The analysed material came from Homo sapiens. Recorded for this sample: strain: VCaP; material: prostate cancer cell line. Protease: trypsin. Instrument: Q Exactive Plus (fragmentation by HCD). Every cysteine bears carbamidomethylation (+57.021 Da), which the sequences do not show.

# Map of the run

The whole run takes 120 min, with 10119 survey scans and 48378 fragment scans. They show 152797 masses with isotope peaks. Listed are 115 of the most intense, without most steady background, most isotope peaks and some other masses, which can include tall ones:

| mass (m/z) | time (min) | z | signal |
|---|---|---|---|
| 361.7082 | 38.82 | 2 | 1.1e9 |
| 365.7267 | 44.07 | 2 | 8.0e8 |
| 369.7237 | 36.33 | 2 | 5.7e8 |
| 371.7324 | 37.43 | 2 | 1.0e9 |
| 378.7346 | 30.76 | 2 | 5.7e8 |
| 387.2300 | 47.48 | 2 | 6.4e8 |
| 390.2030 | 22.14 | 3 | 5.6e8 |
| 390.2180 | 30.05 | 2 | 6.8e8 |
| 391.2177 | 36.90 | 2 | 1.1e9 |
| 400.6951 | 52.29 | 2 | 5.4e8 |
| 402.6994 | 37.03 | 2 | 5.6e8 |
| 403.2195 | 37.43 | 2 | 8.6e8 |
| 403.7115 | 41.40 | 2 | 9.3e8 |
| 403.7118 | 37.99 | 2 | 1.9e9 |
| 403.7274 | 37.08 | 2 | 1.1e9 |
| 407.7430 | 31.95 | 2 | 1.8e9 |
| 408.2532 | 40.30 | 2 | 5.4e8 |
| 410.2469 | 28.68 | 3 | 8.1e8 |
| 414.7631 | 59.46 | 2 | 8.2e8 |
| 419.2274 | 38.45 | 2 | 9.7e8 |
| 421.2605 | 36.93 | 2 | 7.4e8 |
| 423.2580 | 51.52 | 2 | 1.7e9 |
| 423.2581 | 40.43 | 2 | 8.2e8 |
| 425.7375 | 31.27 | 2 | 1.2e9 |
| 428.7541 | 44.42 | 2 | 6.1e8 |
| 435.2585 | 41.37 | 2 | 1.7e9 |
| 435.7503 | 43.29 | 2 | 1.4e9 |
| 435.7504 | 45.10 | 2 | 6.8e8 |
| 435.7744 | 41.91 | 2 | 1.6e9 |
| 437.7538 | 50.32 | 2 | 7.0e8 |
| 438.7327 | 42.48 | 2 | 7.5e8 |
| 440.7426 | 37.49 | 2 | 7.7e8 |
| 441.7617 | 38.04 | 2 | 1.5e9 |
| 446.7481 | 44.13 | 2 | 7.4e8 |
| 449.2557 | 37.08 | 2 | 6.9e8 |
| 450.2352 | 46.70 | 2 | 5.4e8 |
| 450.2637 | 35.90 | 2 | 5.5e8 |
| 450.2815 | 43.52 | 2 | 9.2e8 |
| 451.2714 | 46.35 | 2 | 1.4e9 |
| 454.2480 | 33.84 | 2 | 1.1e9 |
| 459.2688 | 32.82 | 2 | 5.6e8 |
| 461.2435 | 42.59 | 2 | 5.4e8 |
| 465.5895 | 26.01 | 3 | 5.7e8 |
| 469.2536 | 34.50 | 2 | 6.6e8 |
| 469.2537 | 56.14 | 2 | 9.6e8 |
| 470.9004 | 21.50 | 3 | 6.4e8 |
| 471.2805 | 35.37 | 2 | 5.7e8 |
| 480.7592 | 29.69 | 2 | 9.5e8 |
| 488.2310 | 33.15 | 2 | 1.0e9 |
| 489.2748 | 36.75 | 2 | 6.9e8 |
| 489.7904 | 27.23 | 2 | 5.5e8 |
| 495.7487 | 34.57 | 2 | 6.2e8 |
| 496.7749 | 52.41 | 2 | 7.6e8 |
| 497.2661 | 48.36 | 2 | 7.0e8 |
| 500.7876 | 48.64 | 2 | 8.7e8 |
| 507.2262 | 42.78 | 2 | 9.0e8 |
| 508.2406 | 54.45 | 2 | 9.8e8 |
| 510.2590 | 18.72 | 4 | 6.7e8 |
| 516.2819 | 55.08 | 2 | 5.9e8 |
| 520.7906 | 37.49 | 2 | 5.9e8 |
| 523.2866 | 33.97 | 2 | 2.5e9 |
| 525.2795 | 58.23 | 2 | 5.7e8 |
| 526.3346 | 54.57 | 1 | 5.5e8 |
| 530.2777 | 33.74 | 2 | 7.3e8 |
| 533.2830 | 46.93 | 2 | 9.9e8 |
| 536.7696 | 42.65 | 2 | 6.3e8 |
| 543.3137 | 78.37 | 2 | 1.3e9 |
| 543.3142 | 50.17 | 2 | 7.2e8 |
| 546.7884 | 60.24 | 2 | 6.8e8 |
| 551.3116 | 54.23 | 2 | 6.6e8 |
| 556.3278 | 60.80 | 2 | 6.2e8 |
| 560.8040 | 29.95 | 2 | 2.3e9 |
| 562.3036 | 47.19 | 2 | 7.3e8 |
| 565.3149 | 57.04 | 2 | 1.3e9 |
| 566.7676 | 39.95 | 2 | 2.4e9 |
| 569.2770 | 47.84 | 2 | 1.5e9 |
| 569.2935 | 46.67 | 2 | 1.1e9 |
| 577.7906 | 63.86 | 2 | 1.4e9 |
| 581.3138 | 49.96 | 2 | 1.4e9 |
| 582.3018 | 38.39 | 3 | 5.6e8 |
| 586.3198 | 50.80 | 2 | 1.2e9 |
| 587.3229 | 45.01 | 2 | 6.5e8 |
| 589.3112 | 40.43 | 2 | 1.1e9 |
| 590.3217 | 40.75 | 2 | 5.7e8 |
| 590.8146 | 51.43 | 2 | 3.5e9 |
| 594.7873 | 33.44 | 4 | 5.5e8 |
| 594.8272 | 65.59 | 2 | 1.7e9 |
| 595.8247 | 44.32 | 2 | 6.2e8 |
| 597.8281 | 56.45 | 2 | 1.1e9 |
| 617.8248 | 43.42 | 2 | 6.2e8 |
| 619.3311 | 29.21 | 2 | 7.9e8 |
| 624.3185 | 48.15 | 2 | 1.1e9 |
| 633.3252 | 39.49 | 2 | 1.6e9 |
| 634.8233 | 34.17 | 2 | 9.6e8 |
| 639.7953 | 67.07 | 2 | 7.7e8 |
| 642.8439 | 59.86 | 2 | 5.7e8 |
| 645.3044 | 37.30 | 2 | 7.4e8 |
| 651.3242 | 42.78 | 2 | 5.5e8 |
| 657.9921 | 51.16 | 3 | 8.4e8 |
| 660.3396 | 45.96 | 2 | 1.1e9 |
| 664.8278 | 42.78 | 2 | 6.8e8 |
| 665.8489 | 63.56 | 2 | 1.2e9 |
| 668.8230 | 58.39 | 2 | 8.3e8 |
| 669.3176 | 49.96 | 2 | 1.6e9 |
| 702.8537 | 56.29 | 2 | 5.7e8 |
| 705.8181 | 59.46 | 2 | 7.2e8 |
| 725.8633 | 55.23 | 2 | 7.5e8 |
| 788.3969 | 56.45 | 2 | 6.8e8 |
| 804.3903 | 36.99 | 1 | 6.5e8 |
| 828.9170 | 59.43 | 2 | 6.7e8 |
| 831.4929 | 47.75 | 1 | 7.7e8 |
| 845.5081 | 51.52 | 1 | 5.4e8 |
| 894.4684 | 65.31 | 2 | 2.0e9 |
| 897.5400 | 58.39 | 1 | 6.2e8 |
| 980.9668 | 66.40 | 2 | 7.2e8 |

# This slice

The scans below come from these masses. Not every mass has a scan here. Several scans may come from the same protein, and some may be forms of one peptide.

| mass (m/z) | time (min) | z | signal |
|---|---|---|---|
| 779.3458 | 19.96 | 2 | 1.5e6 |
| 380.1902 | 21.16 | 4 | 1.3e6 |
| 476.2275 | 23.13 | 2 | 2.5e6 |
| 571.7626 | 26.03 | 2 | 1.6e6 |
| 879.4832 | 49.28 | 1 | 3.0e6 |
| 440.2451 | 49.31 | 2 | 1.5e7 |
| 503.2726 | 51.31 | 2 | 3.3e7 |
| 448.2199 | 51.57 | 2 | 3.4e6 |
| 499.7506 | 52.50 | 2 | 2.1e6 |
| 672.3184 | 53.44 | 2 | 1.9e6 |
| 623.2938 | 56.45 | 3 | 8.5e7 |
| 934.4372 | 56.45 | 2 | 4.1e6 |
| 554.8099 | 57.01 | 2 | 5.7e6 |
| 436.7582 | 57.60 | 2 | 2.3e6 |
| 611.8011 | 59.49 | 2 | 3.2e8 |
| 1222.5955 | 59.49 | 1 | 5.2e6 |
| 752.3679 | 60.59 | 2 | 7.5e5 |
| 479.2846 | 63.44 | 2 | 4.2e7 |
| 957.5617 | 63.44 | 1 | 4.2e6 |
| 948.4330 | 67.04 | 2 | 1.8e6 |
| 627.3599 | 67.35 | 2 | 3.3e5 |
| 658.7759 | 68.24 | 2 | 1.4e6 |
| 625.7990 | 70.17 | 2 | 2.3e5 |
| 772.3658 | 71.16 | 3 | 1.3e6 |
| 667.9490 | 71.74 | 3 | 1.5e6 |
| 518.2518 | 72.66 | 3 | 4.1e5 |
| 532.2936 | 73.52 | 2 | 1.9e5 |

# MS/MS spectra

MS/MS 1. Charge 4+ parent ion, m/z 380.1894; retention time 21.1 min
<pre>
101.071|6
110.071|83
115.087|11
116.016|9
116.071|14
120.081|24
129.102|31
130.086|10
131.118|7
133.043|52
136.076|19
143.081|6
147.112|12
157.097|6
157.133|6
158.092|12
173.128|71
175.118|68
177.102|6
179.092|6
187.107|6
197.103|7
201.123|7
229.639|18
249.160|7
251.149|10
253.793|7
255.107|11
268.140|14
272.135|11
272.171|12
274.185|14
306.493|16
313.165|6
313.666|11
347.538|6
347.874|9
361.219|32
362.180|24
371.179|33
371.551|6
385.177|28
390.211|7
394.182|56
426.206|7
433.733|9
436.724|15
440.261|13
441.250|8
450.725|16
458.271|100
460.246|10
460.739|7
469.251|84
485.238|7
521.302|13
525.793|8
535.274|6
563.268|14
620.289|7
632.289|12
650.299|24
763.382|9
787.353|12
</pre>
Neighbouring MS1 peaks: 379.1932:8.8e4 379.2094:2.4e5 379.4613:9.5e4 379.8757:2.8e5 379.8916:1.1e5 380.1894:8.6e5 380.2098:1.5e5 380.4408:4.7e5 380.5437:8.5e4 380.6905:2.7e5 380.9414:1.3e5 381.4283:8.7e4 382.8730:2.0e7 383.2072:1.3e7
Peak identities: y1 +R 175.118; y2 +V 274.185; y3 +S 361.219; y4 +P 458.271; y4++ 229.639; b2 +DR 272.135; b4 +PG 426.206; b5 +H 563.268; b6 +S 650.299; b7 +H 787.353; b7++ 394.182; b8++ +L 450.725; y1-NH3 158.092; y4-H2O 440.261; b2-NH3 255.107; b6-H2O 632.289; b7-H2O++ 385.177; a5 535.274; int(SV) 187.107; int(HL) 251.149; immonium H 110.071; immonium C(cam) 133.043
Best candidate: DRPGHSHLCPSVR (0.99)

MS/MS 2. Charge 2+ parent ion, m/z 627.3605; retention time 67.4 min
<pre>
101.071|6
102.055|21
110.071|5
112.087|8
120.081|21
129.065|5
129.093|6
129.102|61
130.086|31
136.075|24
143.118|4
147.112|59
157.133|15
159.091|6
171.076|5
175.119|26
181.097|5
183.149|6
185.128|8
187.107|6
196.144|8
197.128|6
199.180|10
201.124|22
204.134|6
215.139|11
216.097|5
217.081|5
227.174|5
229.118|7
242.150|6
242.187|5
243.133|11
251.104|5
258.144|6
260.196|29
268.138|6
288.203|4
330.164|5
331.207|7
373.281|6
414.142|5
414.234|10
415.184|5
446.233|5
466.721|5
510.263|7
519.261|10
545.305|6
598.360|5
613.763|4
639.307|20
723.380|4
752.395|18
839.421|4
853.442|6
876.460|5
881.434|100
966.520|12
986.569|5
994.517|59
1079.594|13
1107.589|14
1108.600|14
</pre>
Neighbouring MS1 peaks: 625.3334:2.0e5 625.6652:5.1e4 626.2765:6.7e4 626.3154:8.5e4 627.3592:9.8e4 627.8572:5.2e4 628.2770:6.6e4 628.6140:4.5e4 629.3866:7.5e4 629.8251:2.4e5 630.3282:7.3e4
Peak identities: y1 +K 147.112; y2 +I 260.196; y3 +I 373.281; y8 986.569; b2 +[Gln->pyro-Glu]-QR 268.138; b4 +LE 510.263; b5 +E 639.307; b6 +I 752.395; b7 +E 881.434; b8 +I 994.517; b9 +I 1107.589; y1-H2O 129.102; y1-NH3 130.086; y2-H2O 242.187; b9-H2O++ 545.305; a7 853.442; a8 966.520; int(II-CO) 199.180; int(LE-CO) 215.139; int(II) 227.174; int(LE) 243.133; immonium Q 101.071; immonium E 102.055; immonium R-NH3 112.087; b9 iso1 1108.600
Best candidate: [Gln->pyro-Glu]-QRLEEIEIIK (0.99)

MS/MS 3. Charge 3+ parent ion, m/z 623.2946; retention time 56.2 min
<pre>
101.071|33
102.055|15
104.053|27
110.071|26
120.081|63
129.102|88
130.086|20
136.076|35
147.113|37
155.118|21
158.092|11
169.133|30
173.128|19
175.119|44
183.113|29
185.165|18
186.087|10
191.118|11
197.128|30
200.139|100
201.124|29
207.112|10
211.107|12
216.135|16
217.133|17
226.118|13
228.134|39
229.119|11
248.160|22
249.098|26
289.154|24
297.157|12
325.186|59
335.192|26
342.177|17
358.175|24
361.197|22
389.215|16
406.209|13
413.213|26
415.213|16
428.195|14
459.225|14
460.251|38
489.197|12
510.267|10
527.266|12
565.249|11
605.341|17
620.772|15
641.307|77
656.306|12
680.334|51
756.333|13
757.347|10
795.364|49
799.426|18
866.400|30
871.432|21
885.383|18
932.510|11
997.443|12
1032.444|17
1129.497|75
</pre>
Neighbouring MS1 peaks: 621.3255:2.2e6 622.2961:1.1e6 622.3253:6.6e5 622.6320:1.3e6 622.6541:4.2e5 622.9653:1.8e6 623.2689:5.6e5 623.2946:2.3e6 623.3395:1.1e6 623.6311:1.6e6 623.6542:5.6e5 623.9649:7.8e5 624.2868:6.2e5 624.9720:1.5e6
Peak identities: y1 +R 175.119; y3 +VD 389.215; y4 +A 460.251; y6 +GY 680.334; y7 +D 795.364; y8 +A 866.400; y9 +M 997.443; b2 +SK 216.135; b9 871.432; y1-NH3 158.092; int(PGA) 226.118; int(PGAA) 297.157; int(PGAAM) 428.195; int(PGAAMV) 527.266; immonium E 102.055; immonium M 104.053; immonium Y 136.076
Best candidate: SKPGAAMVEMADGYAVDR (0.90)

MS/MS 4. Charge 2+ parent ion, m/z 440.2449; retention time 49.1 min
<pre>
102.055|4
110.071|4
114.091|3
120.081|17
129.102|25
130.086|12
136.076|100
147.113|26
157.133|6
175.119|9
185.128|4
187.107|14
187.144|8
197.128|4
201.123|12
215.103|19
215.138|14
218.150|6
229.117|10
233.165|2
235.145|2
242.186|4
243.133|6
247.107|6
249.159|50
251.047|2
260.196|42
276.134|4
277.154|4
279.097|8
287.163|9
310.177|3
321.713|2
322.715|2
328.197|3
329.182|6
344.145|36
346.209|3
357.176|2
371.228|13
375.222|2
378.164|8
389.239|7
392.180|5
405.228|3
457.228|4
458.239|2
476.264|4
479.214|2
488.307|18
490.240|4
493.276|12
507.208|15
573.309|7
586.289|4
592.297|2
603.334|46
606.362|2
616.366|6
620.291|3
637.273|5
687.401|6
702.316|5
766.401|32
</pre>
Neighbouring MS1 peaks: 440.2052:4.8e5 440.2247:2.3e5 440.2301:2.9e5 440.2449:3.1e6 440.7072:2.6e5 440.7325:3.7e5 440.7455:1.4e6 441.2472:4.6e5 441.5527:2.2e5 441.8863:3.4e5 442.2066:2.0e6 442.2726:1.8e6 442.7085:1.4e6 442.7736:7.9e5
Peak identities: y1 +K 147.113; y2 +I 260.196; y3 +E 389.239; y4 +V 488.307; y5 +D 603.334; y6 +Y 766.401; b2 +LY 277.154; b3 +D 392.180; b5 +VE 620.291; y1-H2O 129.102; y1-NH3 130.086; y2-H2O 242.186; y3-H2O 371.228; a2 249.159; a5 592.297; int(DV-CO) 187.107; int(VE-CO) 201.123; int(DV) 215.103; int(EI-CO) 215.138; int(VE) 229.117; int(EI) 243.133; int(YD) 279.097; int(DVE) 344.145; int(YDV) 378.164; int(DVEI) 457.228; int(YDVE) 507.208; immonium E 102.055; immonium Y 136.076
Best candidate: LYDVEIK (0.99)

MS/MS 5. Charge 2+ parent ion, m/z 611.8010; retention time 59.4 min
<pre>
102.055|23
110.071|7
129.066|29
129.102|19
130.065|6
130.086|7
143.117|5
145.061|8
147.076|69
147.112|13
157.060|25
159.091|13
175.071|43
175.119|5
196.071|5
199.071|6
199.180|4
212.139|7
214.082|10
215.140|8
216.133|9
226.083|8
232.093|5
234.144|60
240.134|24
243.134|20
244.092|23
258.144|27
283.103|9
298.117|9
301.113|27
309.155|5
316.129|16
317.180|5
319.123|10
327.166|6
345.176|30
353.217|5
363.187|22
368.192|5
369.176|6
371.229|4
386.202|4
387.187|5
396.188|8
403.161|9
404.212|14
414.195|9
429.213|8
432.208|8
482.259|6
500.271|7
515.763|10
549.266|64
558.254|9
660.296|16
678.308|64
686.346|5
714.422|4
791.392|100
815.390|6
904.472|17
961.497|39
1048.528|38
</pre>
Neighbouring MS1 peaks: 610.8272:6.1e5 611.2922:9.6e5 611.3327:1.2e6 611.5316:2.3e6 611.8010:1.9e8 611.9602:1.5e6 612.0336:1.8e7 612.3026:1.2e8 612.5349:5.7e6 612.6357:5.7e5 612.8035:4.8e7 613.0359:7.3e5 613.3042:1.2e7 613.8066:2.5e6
Peak identities: y1 +K 147.112; y2 +S 234.144; y3 +E 363.187; y4 +W 549.266; y5 +E 678.308; y6 +L 791.392; y7 +L 904.472; y8 +G 961.497; y9 +S 1048.528; b2 +SS 175.071; b4 +SG 319.123; b5 +L 432.208; y1-H2O 129.102; y1-NH3 130.086; y2-H2O 216.133; y3-H2O 345.176; y5-H2O 660.296; y9-H2O++ 515.763; b2-H2O 157.060; b3-H2O 244.092; b4-H2O 301.113; b5-H2O 414.195; a2 147.076; a5 404.212; int(SG) 145.061; int(SSG-H2O) 214.082; int(LE-CO) 215.140; int(SSG) 232.093; int(SGL-H2O) 240.134; int(LE) 243.134; int(SGL) 258.144; int(EW-H2O) 298.117; int(EW) 316.129; int(SGLL) 371.229; int(WES) 403.161; int(LEW) 429.213; int(LEWE) 558.254; immonium E 102.055; immonium W 159.091
Best candidate: SSSGLLEWESK (0.99)

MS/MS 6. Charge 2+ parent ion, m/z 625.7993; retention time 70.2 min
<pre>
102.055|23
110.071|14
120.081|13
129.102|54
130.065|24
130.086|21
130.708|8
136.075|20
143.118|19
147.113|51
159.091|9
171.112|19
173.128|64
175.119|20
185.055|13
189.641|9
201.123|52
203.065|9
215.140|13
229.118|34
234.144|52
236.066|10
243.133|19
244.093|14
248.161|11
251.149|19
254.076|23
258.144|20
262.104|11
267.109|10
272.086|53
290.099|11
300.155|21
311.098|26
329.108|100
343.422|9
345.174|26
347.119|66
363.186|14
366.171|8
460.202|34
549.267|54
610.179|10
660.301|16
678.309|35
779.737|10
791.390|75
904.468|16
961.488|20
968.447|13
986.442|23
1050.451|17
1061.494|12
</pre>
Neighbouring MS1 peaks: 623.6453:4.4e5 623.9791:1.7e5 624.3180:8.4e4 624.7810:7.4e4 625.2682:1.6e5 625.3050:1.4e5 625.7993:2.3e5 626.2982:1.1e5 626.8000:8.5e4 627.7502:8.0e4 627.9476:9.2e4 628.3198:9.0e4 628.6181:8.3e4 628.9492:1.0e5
Relative to scan 5, this peptide measures about 28.00 Da heavier. Shared peaks include scan 5's y1, y2, y3, y4, y5, y6, y7 and y8. Moved by the same mass: that scan's b2 to 203.065, b4 to 347.119, b5 to 460.202.
Peak identities: y1 +K 147.113; y2 +S 234.144; y3 +E 363.186; y4 +W 549.267; y5 +E 678.309; y6 +L 791.390; y7 +L 904.468; y8 +G 961.488; b2 +[Formyl]-SS 203.065; b3 +S 290.099; b4 +G 347.119; b5 +L 460.202; y1-H2O 129.102; y1-NH3 130.086; y3-H2O 345.174; y5-H2O 660.301; b2-H2O 185.055; b3-H2O 272.086; b4-H2O 329.108; a3 262.104; int(GL-CO) 143.118; int(GL) 171.112; int(LE-CO) 215.140; int(LE) 243.133; int(SGL) 258.144; immonium E 102.055; immonium W 159.091
Best candidate: [Formyl]-SSSGLLEWESK (0.90)

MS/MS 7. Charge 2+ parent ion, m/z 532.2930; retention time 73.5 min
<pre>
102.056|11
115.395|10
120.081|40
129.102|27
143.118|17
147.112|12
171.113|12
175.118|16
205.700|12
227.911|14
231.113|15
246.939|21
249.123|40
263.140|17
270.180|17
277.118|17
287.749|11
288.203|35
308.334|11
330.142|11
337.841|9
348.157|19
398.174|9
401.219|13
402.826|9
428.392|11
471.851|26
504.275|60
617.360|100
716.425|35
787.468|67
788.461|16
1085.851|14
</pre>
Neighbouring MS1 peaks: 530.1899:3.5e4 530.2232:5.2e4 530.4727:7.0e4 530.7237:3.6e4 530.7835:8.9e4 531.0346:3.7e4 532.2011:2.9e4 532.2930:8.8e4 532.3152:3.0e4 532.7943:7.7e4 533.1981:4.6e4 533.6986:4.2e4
Peak identities: y1 +R 175.118; y2 +L 288.203; y4 +SE 504.275; y5 +L 617.360; y6 +V 716.425; y7 +A 787.468; b2 +EF 277.118; b3 +A 348.157; b3-H2O 330.142; a1 102.056; a2 249.123; int(AV-CO) 143.118; int(AV) 171.113; immonium F 120.081
Best candidate: EFAVLSELR (0.99)

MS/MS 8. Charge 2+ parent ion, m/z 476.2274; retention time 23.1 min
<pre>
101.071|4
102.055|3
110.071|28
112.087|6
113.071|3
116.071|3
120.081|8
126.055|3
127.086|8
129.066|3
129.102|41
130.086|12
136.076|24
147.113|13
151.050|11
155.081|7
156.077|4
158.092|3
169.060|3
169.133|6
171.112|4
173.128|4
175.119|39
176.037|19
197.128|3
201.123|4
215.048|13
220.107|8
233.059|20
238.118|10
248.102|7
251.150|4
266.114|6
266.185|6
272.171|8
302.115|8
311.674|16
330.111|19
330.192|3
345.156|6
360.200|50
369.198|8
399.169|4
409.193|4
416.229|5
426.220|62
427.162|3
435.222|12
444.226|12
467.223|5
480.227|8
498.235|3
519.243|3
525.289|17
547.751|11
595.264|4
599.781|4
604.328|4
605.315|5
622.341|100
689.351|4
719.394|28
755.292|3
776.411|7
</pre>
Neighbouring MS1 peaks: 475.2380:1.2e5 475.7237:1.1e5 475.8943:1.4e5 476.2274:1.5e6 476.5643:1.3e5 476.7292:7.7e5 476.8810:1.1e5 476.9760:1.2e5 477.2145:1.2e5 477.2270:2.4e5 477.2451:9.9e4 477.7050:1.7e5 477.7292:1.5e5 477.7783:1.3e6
Peak identities: y1 +R 175.119; y3 +GH 369.198; y4 +G 426.220; y5 +V 525.289; y6 +P 622.341; y6++ 311.674; y7 +P 719.394; y7++ 360.200; y8 +G 776.411; b1 +[Formyl]-M[Oxidation] 176.037; b2 +G 233.059; b3 +P 330.111; b4 +P 427.162; y1-NH3 158.092; y4-NH3 409.193; y6-NH3 605.315; b2-CH4SO 169.060; b2-H2O 215.048; b3-CH4SO 266.114; a3 302.115; a4 399.169; prec-CH4SO++ 444.226; prec-H2O++ 467.223; int(GP-CO) 127.086; int(GP) 155.081; int(PV-CO) 169.133; int(PV) 197.128; immonium H 110.071; immonium R-NH3 112.087
Best candidate: [Formyl]-M[Oxidation]GPPVGGHR (0.90)

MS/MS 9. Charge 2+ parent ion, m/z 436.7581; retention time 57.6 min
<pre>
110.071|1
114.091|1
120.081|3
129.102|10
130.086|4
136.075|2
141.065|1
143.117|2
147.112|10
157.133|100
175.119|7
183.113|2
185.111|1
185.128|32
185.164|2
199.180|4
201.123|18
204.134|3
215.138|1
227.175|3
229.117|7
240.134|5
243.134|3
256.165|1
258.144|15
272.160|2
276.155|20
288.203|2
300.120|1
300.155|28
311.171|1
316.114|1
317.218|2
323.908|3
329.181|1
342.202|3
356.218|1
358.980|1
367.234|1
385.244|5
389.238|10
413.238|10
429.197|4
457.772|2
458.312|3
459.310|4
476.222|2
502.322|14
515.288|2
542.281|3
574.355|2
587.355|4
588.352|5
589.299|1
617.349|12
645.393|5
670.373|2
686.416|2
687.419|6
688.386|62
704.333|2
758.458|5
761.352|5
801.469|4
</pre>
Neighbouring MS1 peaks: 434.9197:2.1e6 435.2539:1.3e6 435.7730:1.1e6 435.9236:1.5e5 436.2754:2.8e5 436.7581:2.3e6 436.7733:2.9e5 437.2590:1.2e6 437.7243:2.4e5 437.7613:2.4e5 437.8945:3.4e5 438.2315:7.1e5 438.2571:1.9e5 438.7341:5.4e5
Peak identities: y1 +K 147.112; y2 +E 276.155; y3 +I 389.238; y4 +L 502.322; y5 +D 617.349; y6 +A 688.386; y7 +L 801.469; b2 +AL 185.128; b3 +A 256.165; y1-H2O 129.102; y1-NH3 130.086; y2-H2O 258.144; y6-H2O 670.373; a2 157.133; int(LI-CO) 199.180; int(DL-CO) 201.123; int(IE-CO) 215.138; int(LI) 227.175; int(DL) 229.117; int(IE) 243.134; int(LAD) 300.155; int(DLI) 342.202; int(LIE) 356.218; int(LADL) 413.238
Best candidate: ALADLIEK (0.99)

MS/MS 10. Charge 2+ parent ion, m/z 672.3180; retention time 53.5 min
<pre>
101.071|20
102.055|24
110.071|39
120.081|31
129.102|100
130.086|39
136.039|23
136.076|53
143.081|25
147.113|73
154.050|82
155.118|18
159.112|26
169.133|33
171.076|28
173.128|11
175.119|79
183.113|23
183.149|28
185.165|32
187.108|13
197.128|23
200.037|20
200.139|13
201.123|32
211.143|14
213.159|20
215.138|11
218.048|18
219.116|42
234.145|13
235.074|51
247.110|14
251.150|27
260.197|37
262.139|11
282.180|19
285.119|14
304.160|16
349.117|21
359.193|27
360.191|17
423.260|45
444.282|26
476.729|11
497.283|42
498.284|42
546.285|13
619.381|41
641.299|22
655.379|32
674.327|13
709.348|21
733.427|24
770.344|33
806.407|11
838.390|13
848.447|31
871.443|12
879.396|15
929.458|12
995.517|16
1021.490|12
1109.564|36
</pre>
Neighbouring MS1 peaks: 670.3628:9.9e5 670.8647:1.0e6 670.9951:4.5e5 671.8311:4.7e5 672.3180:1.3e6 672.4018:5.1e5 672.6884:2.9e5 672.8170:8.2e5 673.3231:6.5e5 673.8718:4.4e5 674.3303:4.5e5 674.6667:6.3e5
Peak identities: y1 +K 147.113; y2 +L 260.197; y3 +Y 423.260; y5 +PV 619.381; y6 +N 733.427; y7 +D 848.447; y8 +F 995.517; y9 +N 1109.564; b2 +SM[Oxidation] 235.074; b3 +N 349.117; y1-H2O 129.102; y1-NH3 130.086; b2-CH4SO 171.076; b3-CH4SO 285.119; int(PVY) 360.191; immonium F 120.081; immonium Y 136.076
Best candidate: SM[Oxidation]NFDNPVYLK (0.99)

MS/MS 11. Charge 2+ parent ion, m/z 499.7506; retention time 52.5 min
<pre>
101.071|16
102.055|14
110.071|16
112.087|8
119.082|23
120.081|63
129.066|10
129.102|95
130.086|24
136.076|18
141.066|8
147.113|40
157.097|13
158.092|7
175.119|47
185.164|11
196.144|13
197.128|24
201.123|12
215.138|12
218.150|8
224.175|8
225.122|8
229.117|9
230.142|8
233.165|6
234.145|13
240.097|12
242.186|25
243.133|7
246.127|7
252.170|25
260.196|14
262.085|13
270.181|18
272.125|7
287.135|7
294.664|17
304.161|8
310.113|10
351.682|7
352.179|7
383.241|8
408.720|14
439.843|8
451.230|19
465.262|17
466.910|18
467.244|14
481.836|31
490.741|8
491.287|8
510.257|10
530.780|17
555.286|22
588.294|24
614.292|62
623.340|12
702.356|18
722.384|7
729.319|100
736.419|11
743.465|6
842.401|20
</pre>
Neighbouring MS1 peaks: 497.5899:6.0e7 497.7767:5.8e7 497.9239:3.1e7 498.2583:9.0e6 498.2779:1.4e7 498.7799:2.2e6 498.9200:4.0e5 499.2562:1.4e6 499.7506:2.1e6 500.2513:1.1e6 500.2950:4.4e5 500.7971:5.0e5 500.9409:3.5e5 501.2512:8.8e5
Peak identities: y1 +R 175.119; y2 +E 304.161; y3 +F 451.230; y4 +Y 614.292; y5 +D 729.319; y6 +I 842.401; b1 +[Formyl]-K 157.097; b2 +I 270.181; y1-NH3 158.092; y2-NH3 287.135; b2-H2O 252.170; a1 129.102; a2 242.186; prec-H2O++ 490.741; int(ID-CO) 201.123; int(ID) 229.117; immonium E 102.055; immonium R-NH3 112.087; immonium F 120.081; immonium Y 136.076
Best candidate: [Formyl]-KIDYFER (0.85); else something unlisted (0.15)

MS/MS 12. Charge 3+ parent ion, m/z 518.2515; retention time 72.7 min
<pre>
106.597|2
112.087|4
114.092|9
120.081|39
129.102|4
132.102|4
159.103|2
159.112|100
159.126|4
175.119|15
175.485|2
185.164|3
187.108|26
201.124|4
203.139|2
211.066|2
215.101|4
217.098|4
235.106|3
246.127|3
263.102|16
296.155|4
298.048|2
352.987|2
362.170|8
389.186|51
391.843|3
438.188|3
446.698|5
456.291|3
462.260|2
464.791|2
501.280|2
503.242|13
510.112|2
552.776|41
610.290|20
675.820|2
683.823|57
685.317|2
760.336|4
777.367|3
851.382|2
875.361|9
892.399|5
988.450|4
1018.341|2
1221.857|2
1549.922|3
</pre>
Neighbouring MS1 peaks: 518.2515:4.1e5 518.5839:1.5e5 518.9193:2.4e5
Peak identities: y1 +R 175.119; y3 +MR 462.260; y4++ +E 296.155; y6 +GE 777.367; y6++ 389.186; y7 +D 892.399; y7++ 446.698; y8++ +L 503.242; y9++ +V 552.776; y10++ +D 610.290; y11++ +F 683.823; b2 +SV 187.108; y6-NH3 760.336; y7-NH3 875.361; y7-NH3++ 438.188; y8-NH3 988.450; a2 159.112; int(DV) 215.101; int(FD-CO) 235.106; int(FD) 263.102; int(VFD) 362.170; immonium R-NH3 112.087; immonium F 120.081
Best candidate: SVFDVLDGEEMRR (0.99)

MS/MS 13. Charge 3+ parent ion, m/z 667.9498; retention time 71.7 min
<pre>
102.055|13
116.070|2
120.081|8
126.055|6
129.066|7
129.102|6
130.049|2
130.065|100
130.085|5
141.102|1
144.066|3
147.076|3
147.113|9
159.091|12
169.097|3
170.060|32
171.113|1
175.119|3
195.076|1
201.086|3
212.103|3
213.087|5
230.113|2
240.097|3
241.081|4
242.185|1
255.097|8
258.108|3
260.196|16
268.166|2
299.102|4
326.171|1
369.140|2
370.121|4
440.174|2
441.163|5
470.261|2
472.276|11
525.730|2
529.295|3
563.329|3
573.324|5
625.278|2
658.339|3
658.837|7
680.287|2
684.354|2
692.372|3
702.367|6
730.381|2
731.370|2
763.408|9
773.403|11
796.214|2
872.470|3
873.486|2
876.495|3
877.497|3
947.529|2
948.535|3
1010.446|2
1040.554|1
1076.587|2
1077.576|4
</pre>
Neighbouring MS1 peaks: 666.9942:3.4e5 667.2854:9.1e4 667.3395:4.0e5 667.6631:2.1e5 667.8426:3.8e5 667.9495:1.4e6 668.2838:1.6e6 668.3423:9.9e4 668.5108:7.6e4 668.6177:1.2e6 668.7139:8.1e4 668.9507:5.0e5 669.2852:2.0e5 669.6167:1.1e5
Peak identities: none made
Best candidate: no peptide assigned
Part of the spectrum fits: QEEALAEFLQR, 2+, precursor 667.34. Ions: y1 175.119; b2 258.108; y4 563.329; y5 692.372; y6 763.408; y7 876.495; y8 947.529

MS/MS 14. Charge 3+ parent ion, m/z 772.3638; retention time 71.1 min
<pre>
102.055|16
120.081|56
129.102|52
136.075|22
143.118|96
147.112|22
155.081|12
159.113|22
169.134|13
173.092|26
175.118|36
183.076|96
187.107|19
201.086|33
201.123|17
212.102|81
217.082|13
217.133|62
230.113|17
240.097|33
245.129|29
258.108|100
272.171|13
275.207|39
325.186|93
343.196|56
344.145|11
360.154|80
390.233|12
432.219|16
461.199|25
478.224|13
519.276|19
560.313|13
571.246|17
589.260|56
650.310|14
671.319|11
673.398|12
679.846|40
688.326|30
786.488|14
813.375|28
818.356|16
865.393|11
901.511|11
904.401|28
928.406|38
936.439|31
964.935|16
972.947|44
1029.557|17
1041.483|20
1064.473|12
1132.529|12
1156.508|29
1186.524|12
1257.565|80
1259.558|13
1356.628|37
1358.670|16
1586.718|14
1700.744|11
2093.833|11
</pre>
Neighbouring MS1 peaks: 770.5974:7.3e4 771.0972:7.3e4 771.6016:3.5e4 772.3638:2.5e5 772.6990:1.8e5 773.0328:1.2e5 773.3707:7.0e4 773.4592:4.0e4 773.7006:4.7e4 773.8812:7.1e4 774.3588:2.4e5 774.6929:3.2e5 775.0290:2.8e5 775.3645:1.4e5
Peak identities: y1 +K 147.112; y2 +K 275.207; y3 +D 390.233; y4 +E 519.276; y5 +M 650.310; y6 +Y 813.375; y7 +D 928.406; y8 +I 1041.483; y9 +D 1156.508; y10 +T 1257.565; y11 +V 1356.628; y14 +DTQ 1700.744; y16++ +PF 972.947; b2 +EA 201.086; b3 +G 258.108; y1-H2O 129.102; y3-NH3++ 187.107; b2-H2O 183.076; b3-H2O 240.097; a1 102.055; a2 173.092; a3 230.113; int(VT) 201.123; int(DT) 217.082; int(PF-CO) 217.133; int(PF) 245.129; int(DID) 344.145; int(PFD) 360.154; int(PFDT) 461.199; int(PFDTQ) 589.260; int(PFDTQV) 688.326; immonium F 120.081; immonium Y 136.075
Best candidate: EAGIPFDTQVTDIDYMEDKK (0.99)

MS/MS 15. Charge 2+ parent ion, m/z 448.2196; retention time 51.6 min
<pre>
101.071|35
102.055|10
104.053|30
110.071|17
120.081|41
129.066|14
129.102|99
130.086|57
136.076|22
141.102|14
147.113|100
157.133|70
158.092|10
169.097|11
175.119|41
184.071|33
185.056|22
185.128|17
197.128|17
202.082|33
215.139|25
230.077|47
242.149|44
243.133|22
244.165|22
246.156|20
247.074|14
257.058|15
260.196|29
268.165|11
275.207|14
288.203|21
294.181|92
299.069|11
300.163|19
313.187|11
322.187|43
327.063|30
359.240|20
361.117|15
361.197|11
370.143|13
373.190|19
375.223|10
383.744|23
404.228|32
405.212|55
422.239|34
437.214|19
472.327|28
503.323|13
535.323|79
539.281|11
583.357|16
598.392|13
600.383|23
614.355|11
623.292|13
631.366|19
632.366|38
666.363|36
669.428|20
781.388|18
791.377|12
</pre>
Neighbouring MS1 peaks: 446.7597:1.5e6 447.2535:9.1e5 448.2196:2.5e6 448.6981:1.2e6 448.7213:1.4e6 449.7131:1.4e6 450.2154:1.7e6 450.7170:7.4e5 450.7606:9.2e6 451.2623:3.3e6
Peak identities: y1 +K 147.113; y2 +F 294.181; y3 +Q 422.239; y4 +L 535.323; y4++ 268.165; y5 +M 666.363; y6 +D 781.388; b2 +ND 230.077; b3 +M 361.117; y1-H2O 129.102; y1-NH3 130.086; y3-H2O 404.228; y3-NH3 405.212; a2 202.082; int(MLQ) 373.190; immonium Q 101.071; immonium M 104.053; immonium F 120.081
Best candidate: NDMLQFK (0.99)

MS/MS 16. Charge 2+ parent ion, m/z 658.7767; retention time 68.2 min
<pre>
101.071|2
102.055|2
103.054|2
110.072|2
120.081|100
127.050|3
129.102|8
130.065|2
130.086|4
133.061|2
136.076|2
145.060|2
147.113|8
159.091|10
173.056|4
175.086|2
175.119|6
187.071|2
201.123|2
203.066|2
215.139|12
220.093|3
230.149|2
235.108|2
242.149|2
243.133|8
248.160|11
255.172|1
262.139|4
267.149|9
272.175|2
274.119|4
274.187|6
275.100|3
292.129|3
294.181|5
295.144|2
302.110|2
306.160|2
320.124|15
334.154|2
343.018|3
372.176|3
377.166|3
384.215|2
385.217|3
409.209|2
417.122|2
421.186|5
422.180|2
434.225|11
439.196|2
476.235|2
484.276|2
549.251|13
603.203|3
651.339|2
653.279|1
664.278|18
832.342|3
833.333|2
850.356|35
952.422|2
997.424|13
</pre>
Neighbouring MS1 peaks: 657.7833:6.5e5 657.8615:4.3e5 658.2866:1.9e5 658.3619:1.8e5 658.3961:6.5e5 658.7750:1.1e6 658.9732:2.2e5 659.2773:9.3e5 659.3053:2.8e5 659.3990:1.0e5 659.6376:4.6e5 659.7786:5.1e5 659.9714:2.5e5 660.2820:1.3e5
Peak identities: y1 +K 147.113; y2 +T 248.160; y4 +GE 434.225; y5 +D 549.251; y6 +D 664.278; y7 +W 850.356; y8 +F 997.424; b2 +GD 173.056; b3 +F 320.124; y1-H2O 129.102; y1-NH3 130.086; y2-H2O 230.149; y7-H2O 832.342; y7-NH3 833.333; b3-H2O 302.110; a2 145.060; a3 292.129; int(GE) 187.071; int(FF-CO) 267.149; int(FF) 295.144; int(FW-CO) 306.160; int(FW) 334.154; int(DDGE) 417.122; immonium E 102.055; immonium F 120.081; immonium W 159.091
Best candidate: GDFFWDDGETK (0.99)

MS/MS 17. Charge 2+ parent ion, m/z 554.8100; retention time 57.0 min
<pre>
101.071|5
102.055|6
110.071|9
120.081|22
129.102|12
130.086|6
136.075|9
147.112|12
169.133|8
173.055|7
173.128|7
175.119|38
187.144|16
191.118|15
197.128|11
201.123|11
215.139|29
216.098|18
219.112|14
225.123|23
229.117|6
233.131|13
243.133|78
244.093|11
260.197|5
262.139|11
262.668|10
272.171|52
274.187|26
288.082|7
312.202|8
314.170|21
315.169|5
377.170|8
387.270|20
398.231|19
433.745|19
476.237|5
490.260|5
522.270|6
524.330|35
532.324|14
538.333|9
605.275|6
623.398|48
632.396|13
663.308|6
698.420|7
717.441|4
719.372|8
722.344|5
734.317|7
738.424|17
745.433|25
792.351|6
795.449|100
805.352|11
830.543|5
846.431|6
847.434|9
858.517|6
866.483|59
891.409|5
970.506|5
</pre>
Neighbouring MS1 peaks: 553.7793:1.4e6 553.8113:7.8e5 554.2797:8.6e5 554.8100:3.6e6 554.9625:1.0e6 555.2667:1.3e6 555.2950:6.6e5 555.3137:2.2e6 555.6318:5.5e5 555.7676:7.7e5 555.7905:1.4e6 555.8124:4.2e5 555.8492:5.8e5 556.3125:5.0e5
Peak identities: y1 +R 175.119; y2 +V 274.187; y3 +I 387.270; y4 +H 524.330; y5 +V 623.398; y5++ 312.202; y6 +D 738.424; y7 +G 795.449; y7++ 398.231; y8 +A 866.483; y8++ 433.745; b2 +[Formyl]-TL 243.133; b3 +A 314.170; b7 722.344; b2-H2O 225.123; a1 102.055; a2 215.139; int(GD) 173.055; int(AGD) 244.093; immonium H 110.071
Best candidate: [Formyl]-TLAGDVHIVR (0.85); else something unlisted (0.15)

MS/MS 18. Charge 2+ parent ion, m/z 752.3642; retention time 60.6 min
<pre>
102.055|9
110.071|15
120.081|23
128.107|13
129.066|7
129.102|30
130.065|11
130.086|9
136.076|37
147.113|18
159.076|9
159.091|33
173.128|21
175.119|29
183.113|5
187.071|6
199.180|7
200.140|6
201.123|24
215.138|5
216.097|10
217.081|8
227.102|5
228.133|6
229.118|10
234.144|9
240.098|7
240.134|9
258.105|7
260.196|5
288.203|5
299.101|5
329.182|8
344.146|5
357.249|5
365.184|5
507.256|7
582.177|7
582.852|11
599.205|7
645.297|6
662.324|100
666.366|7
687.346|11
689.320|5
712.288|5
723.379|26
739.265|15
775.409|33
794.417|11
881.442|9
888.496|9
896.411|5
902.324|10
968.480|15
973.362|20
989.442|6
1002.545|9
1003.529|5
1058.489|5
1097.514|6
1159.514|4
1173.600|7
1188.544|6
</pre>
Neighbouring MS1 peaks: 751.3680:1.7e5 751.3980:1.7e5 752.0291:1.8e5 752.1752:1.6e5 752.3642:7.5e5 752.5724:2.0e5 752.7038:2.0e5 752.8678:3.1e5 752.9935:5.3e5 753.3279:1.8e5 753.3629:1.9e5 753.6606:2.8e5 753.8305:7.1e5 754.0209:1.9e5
Peak identities: y1 +R 175.119; y5 662.324; y6 +L 775.409; y7 +L 888.496; y8 +N 1002.545; y10 +GN 1173.600; b2 +TD 217.081; y5-NH3 645.297; b6-NH3 599.205; b7-NH3 712.288; immonium F 120.081
Best candidate: TDNGNNLLPFQDR (0.99)

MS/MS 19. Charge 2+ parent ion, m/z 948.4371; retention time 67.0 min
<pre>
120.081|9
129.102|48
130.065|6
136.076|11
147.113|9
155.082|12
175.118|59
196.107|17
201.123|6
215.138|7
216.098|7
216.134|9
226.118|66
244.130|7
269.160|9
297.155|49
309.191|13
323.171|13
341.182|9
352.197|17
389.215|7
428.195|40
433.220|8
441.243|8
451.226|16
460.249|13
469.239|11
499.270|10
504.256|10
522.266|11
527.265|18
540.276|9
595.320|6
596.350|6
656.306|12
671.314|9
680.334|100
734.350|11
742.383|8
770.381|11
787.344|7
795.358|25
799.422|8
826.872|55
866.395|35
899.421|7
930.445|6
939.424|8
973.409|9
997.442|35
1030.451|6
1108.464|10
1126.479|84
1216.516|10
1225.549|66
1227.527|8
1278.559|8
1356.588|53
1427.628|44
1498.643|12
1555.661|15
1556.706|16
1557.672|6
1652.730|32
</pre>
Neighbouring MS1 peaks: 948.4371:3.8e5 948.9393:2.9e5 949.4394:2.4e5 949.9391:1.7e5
Compared with scan 3, this peptide measures about 28.00 Da heavier. Shared peaks include scan 3's y1, y3, y4, y6, y7, y8 and y9. Shifted by that mass: that scan's b2 to 244.130, b9 to 899.421.
Peak identities: y1 +R 175.118; y3 +VD 389.215; y4 +A 460.249; y6 +GY 680.334; y7 +D 795.358; y8 +A 866.395; y9 +M 997.442; y10 +E 1126.479; y11 +V 1225.549; y12 +M 1356.588; y13 +A 1427.628; y14 +A 1498.643; y15 +G 1555.661; y16 +P 1652.730; y16++ 826.872; b2 +[Formyl]-SK 244.130; b3 +P 341.182; b5 +GA 469.239; b6 +A 540.276; b7 +M 671.314; b8 +V 770.381; b9 +E 899.421; b10 +M 1030.451; b12 +AD 1216.516; y10-H2O 1108.464; b2-H2O 226.118; b3-H2O 323.171; b5-H2O 451.226; b6-H2O 522.266; a2 216.134; a5 441.243; a8 742.383; prec-H2O++ 939.424; int(PG) 155.082; int(PGAA) 297.155; int(PGAAM) 428.195; int(PGAAMV) 527.265; immonium Y 136.076
Best candidate: [Formyl]-SKPGAAMVEMADGYAVDR (0.80); else something unlisted (0.20)

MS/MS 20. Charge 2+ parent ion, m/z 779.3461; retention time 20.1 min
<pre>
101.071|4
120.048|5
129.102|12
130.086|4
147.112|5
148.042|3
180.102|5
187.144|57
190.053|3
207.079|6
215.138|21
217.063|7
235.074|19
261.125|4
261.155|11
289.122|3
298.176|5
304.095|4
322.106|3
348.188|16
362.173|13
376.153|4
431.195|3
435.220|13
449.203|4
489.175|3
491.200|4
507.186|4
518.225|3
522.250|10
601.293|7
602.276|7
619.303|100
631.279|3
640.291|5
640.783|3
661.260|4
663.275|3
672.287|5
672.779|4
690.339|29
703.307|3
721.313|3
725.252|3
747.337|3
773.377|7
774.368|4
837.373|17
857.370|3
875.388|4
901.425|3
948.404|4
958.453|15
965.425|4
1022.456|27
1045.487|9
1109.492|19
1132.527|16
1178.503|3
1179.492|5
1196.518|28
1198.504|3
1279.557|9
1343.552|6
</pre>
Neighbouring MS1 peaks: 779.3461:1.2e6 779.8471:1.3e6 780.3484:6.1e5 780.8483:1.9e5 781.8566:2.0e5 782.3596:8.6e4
Peak identities: y1 +K 147.112; y2 +N 261.155; y3 +S 348.188; y4 +S 435.220; y5 +S 522.250; y6 +P 619.303; y7 +A 690.339; y8 +M[Oxidation] 837.373; y9 +Q 965.425; y10 +G 1022.456; y11 +S 1109.492; y12 +S 1196.518; y13 +M[Oxidation] 1343.552; y13++ 672.287; b2 +TL 215.138; b3 +M[Oxidation] 362.173; b4 +S 449.203; b7 +SGQ 721.313; y1-H2O 129.102; y1-NH3 130.086; y6-H2O 601.293; y6-NH3 602.276; y8-CH4SO 773.377; y9-NH3 948.404; y10-CH4SO 958.453; y11-CH4SO 1045.487; y12-CH4SO 1132.527; y12-H2O 1178.503; y12-NH3 1179.492; y13-CH4SO 1279.557; y13-H2O++ 663.275; b3-CH4SO 298.176; b4-H2O 431.195; b5-H2O 518.225; b7-H2O 703.307; b9-CH4SO 875.388; a2 187.144; int(M[Oxidation]S-CO) 207.079; int(M[Oxidation]S-H2O) 217.063; int(M[Oxidation]S) 235.074; int(LM[Oxidation]) 261.125; int(M[Oxidation]SS-H2O) 304.095; int(M[Oxidation]SS) 322.106; immonium Q 101.071
Best candidate: TLM[Oxidation]SSGQM[Oxidation]APSSSNK (0.99)

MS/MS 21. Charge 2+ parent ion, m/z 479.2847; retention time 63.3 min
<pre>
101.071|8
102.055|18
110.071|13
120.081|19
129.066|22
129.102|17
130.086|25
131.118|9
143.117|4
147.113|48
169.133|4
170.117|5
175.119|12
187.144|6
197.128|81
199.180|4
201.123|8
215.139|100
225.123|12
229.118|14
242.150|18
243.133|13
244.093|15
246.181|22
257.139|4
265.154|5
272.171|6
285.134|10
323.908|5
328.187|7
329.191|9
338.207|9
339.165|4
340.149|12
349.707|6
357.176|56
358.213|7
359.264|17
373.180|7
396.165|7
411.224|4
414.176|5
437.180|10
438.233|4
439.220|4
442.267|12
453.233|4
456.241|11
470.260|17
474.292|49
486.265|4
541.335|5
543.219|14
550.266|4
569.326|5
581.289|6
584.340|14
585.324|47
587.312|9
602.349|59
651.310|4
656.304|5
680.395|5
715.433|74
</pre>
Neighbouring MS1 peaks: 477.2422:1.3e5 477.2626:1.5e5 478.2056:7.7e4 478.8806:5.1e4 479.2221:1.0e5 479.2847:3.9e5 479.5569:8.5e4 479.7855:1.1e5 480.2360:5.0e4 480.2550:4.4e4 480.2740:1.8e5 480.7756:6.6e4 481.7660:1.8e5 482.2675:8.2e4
Peak identities: y1 +K 147.113; y2 +V 246.181; y3 +L 359.264; y4 +D 474.292; y5 +Q 602.349; y6 +L 715.433; b2 +EI 243.133; y1-H2O 129.102; y1-NH3 130.086; y5-H2O 584.340; y5-NH3 585.324; y6-NH3++ 349.707; b2-H2O 225.123; b3-H2O 338.207; b5-H2O 581.289; a1 102.055; a2 215.139; int(DL-CO) 201.123; int(DL) 229.118; int(LQ) 242.150; int(QD) 244.093; int(DLV) 328.187; int(LQD) 357.176; int(QDLV) 456.241; int(ILQD) 470.260; immonium Q 101.071
Best candidate: EILQDLVK (0.99)

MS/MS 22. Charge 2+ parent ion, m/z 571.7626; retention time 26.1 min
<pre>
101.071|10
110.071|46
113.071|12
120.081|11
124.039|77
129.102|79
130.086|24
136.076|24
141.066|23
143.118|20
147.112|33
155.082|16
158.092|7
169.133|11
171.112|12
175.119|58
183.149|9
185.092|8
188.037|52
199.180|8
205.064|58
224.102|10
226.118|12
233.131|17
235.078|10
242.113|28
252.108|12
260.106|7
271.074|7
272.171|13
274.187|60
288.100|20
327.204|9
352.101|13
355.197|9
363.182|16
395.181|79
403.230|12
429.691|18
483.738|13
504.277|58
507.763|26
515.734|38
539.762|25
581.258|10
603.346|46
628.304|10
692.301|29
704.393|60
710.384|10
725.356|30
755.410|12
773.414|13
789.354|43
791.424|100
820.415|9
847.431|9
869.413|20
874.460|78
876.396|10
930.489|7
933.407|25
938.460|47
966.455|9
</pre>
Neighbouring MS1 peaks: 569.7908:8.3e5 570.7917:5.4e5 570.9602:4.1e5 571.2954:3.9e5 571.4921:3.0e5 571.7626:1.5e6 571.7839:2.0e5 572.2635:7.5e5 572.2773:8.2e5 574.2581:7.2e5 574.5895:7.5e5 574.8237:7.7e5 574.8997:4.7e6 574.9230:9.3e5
Peak identities: y1 +R 175.119; y2 +V 274.187; y3 +E 403.230; y4 +T 504.277; y5 +V 603.346; y6 +T 704.393; y7 +S 791.424; y8 +M[Oxidation] 938.460; b2 +GM[Oxidation] 205.064; b3 +M[Oxidation] 352.101; y1-NH3 158.092; y7-H2O 773.414; y8-CH4SO 874.460; b2-CH4SO 141.066; b3-CH4SO 288.100; prec-CH4SO++ 539.762
Best candidate: GM[Oxidation]M[Oxidation]STVTEVR (0.99)

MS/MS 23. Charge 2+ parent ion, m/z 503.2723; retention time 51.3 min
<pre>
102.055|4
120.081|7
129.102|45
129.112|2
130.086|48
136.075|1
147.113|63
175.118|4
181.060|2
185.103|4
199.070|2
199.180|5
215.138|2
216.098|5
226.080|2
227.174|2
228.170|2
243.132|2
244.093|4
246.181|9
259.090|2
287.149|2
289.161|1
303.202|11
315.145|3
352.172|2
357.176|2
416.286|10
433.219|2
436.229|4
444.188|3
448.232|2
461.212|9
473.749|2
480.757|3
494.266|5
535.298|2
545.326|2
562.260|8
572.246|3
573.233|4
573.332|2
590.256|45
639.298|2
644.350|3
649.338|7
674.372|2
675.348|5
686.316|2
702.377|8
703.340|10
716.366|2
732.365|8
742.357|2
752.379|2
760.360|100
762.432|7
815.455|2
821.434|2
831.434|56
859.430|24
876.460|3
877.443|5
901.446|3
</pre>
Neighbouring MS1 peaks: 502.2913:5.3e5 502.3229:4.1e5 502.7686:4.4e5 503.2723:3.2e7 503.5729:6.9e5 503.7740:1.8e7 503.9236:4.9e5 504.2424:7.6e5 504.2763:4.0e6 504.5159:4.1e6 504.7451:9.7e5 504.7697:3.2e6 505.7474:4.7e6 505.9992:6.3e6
Peak identities: y1 +K 147.113; y2 +V 246.181; y3 +G 303.202; y4 +L 416.286; y5 +E 545.326; y6 +E 674.372; y7 +F 821.434; b1 +[Formyl]-R 185.103; b3 +FE 461.212; b4 +E 590.256; b5 +L 703.340; b5++ 352.172; b6 +G 760.360; b7 +V 859.430; y1-H2O 129.102; y1-NH3 130.086; y2-H2O 228.170; b2-NH3 315.145; b3-NH3 444.188; b4-H2O 572.246; b4-NH3 573.233; b5-NH3 686.316; b6-H2O 742.357; a3 433.219; a4 562.260; a5 675.348; a6 732.365; a7 831.434; prec-H2O++ 494.266; int(EL-CO) 215.138; int(EL) 243.132; int(EE) 259.090; immonium E 102.055; immonium F 120.081; immonium R 129.112
Best candidate: [Formyl]-RFEELGVK (0.90)

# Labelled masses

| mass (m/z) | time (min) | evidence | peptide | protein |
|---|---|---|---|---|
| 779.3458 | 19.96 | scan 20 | TLM[Oxidation]SSGQM[Oxidation]APSSSNK | ECPAS |
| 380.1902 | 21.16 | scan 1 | DRPGHSHLCPSVR | RGL2 |
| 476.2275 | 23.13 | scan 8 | [Formyl]-M[Oxidation]GPPVGGHR | HNRNPL |
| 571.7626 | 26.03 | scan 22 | GM[Oxidation]M[Oxidation]STVTEVR | ECPAS |
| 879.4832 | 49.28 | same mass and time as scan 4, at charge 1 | LYDVEIK | SI |
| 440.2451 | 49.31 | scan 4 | LYDVEIK | SI |
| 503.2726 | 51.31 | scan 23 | [Formyl]-RFEELGVK | GLO1 |
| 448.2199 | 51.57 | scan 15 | NDMLQFK | SI |
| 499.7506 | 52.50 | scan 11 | [Formyl]-KIDYFER | EIF3A |
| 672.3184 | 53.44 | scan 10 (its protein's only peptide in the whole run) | SM[Oxidation]NFDNPVYLK | VLDLR (rests on one peptide) |
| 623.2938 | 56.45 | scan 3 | SKPGAAMVEMADGYAVDR | HNRNPL |
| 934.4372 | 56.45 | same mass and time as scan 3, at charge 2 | SKPGAAMVEMADGYAVDR | HNRNPL |
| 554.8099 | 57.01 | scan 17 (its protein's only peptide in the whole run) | [Formyl]-TLAGDVHIVR | VPS29 (rests on one peptide) |
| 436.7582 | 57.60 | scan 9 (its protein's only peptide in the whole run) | ALADLIEK | CNOT4 (rests on one peptide) |
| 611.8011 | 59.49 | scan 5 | SSSGLLEWESK | HNRNPL |
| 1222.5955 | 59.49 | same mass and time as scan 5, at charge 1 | SSSGLLEWESK | HNRNPL |
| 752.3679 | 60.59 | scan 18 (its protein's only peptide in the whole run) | TDNGNNLLPFQDR | CPEB3 (rests on one peptide) |
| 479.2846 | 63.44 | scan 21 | EILQDLVK | ECPAS |
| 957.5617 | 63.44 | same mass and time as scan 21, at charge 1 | EILQDLVK | ECPAS |
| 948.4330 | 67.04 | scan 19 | [Formyl]-SKPGAAMVEMADGYAVDR (uncertain) | HNRNPL, if the peptide is right |
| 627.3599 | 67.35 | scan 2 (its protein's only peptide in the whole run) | [Gln->pyro-Glu]-QRLEEIEIIK | ZNFX1 (rests on one peptide) |
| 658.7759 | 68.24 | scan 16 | GDFFWDDGETK | SI |
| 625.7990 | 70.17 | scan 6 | [Formyl]-SSSGLLEWESK | HNRNPL |
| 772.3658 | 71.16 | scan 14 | EAGIPFDTQVTDIDYMEDKK | SI |
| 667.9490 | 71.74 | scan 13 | unlabelled | - |
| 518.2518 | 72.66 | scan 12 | SVFDVLDGEEMRR | CMTR1 |
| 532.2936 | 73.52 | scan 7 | EFAVLSELR | RGL2 |

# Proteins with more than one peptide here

- Scans 1 and 7: 2 peptides of Ral guanine nucleotide dissociation stimulator-like 2 (RGL2, O15211). These scans cover residues 276-288 and 463-471 of its 777 residues.
- Scans 3, 5, 6 and 8: 3 peptides of Heterogeneous nuclear ribonucleoprotein L (HNRNPL, P14866). These scans cover residues 345-353, 417-434 and 542-552 of its 589 residues. Scan 19 may belong here too.
- Scans 4, 14, 15 and 16: 4 peptides of Sucrase-isomaltase, intestinal (SI, P14410). These scans cover residues 377-396, 828-838, 1027-1033 and 1062-1068 of its 1827 residues.
- Scans 20, 21 and 22: 3 peptides of Proteasome adapter and scaffold protein ECM29 (ECPAS, Q5VYK3). These scans cover residues 632-646, 1162-1169 and 1262-1271 of its 1845 residues.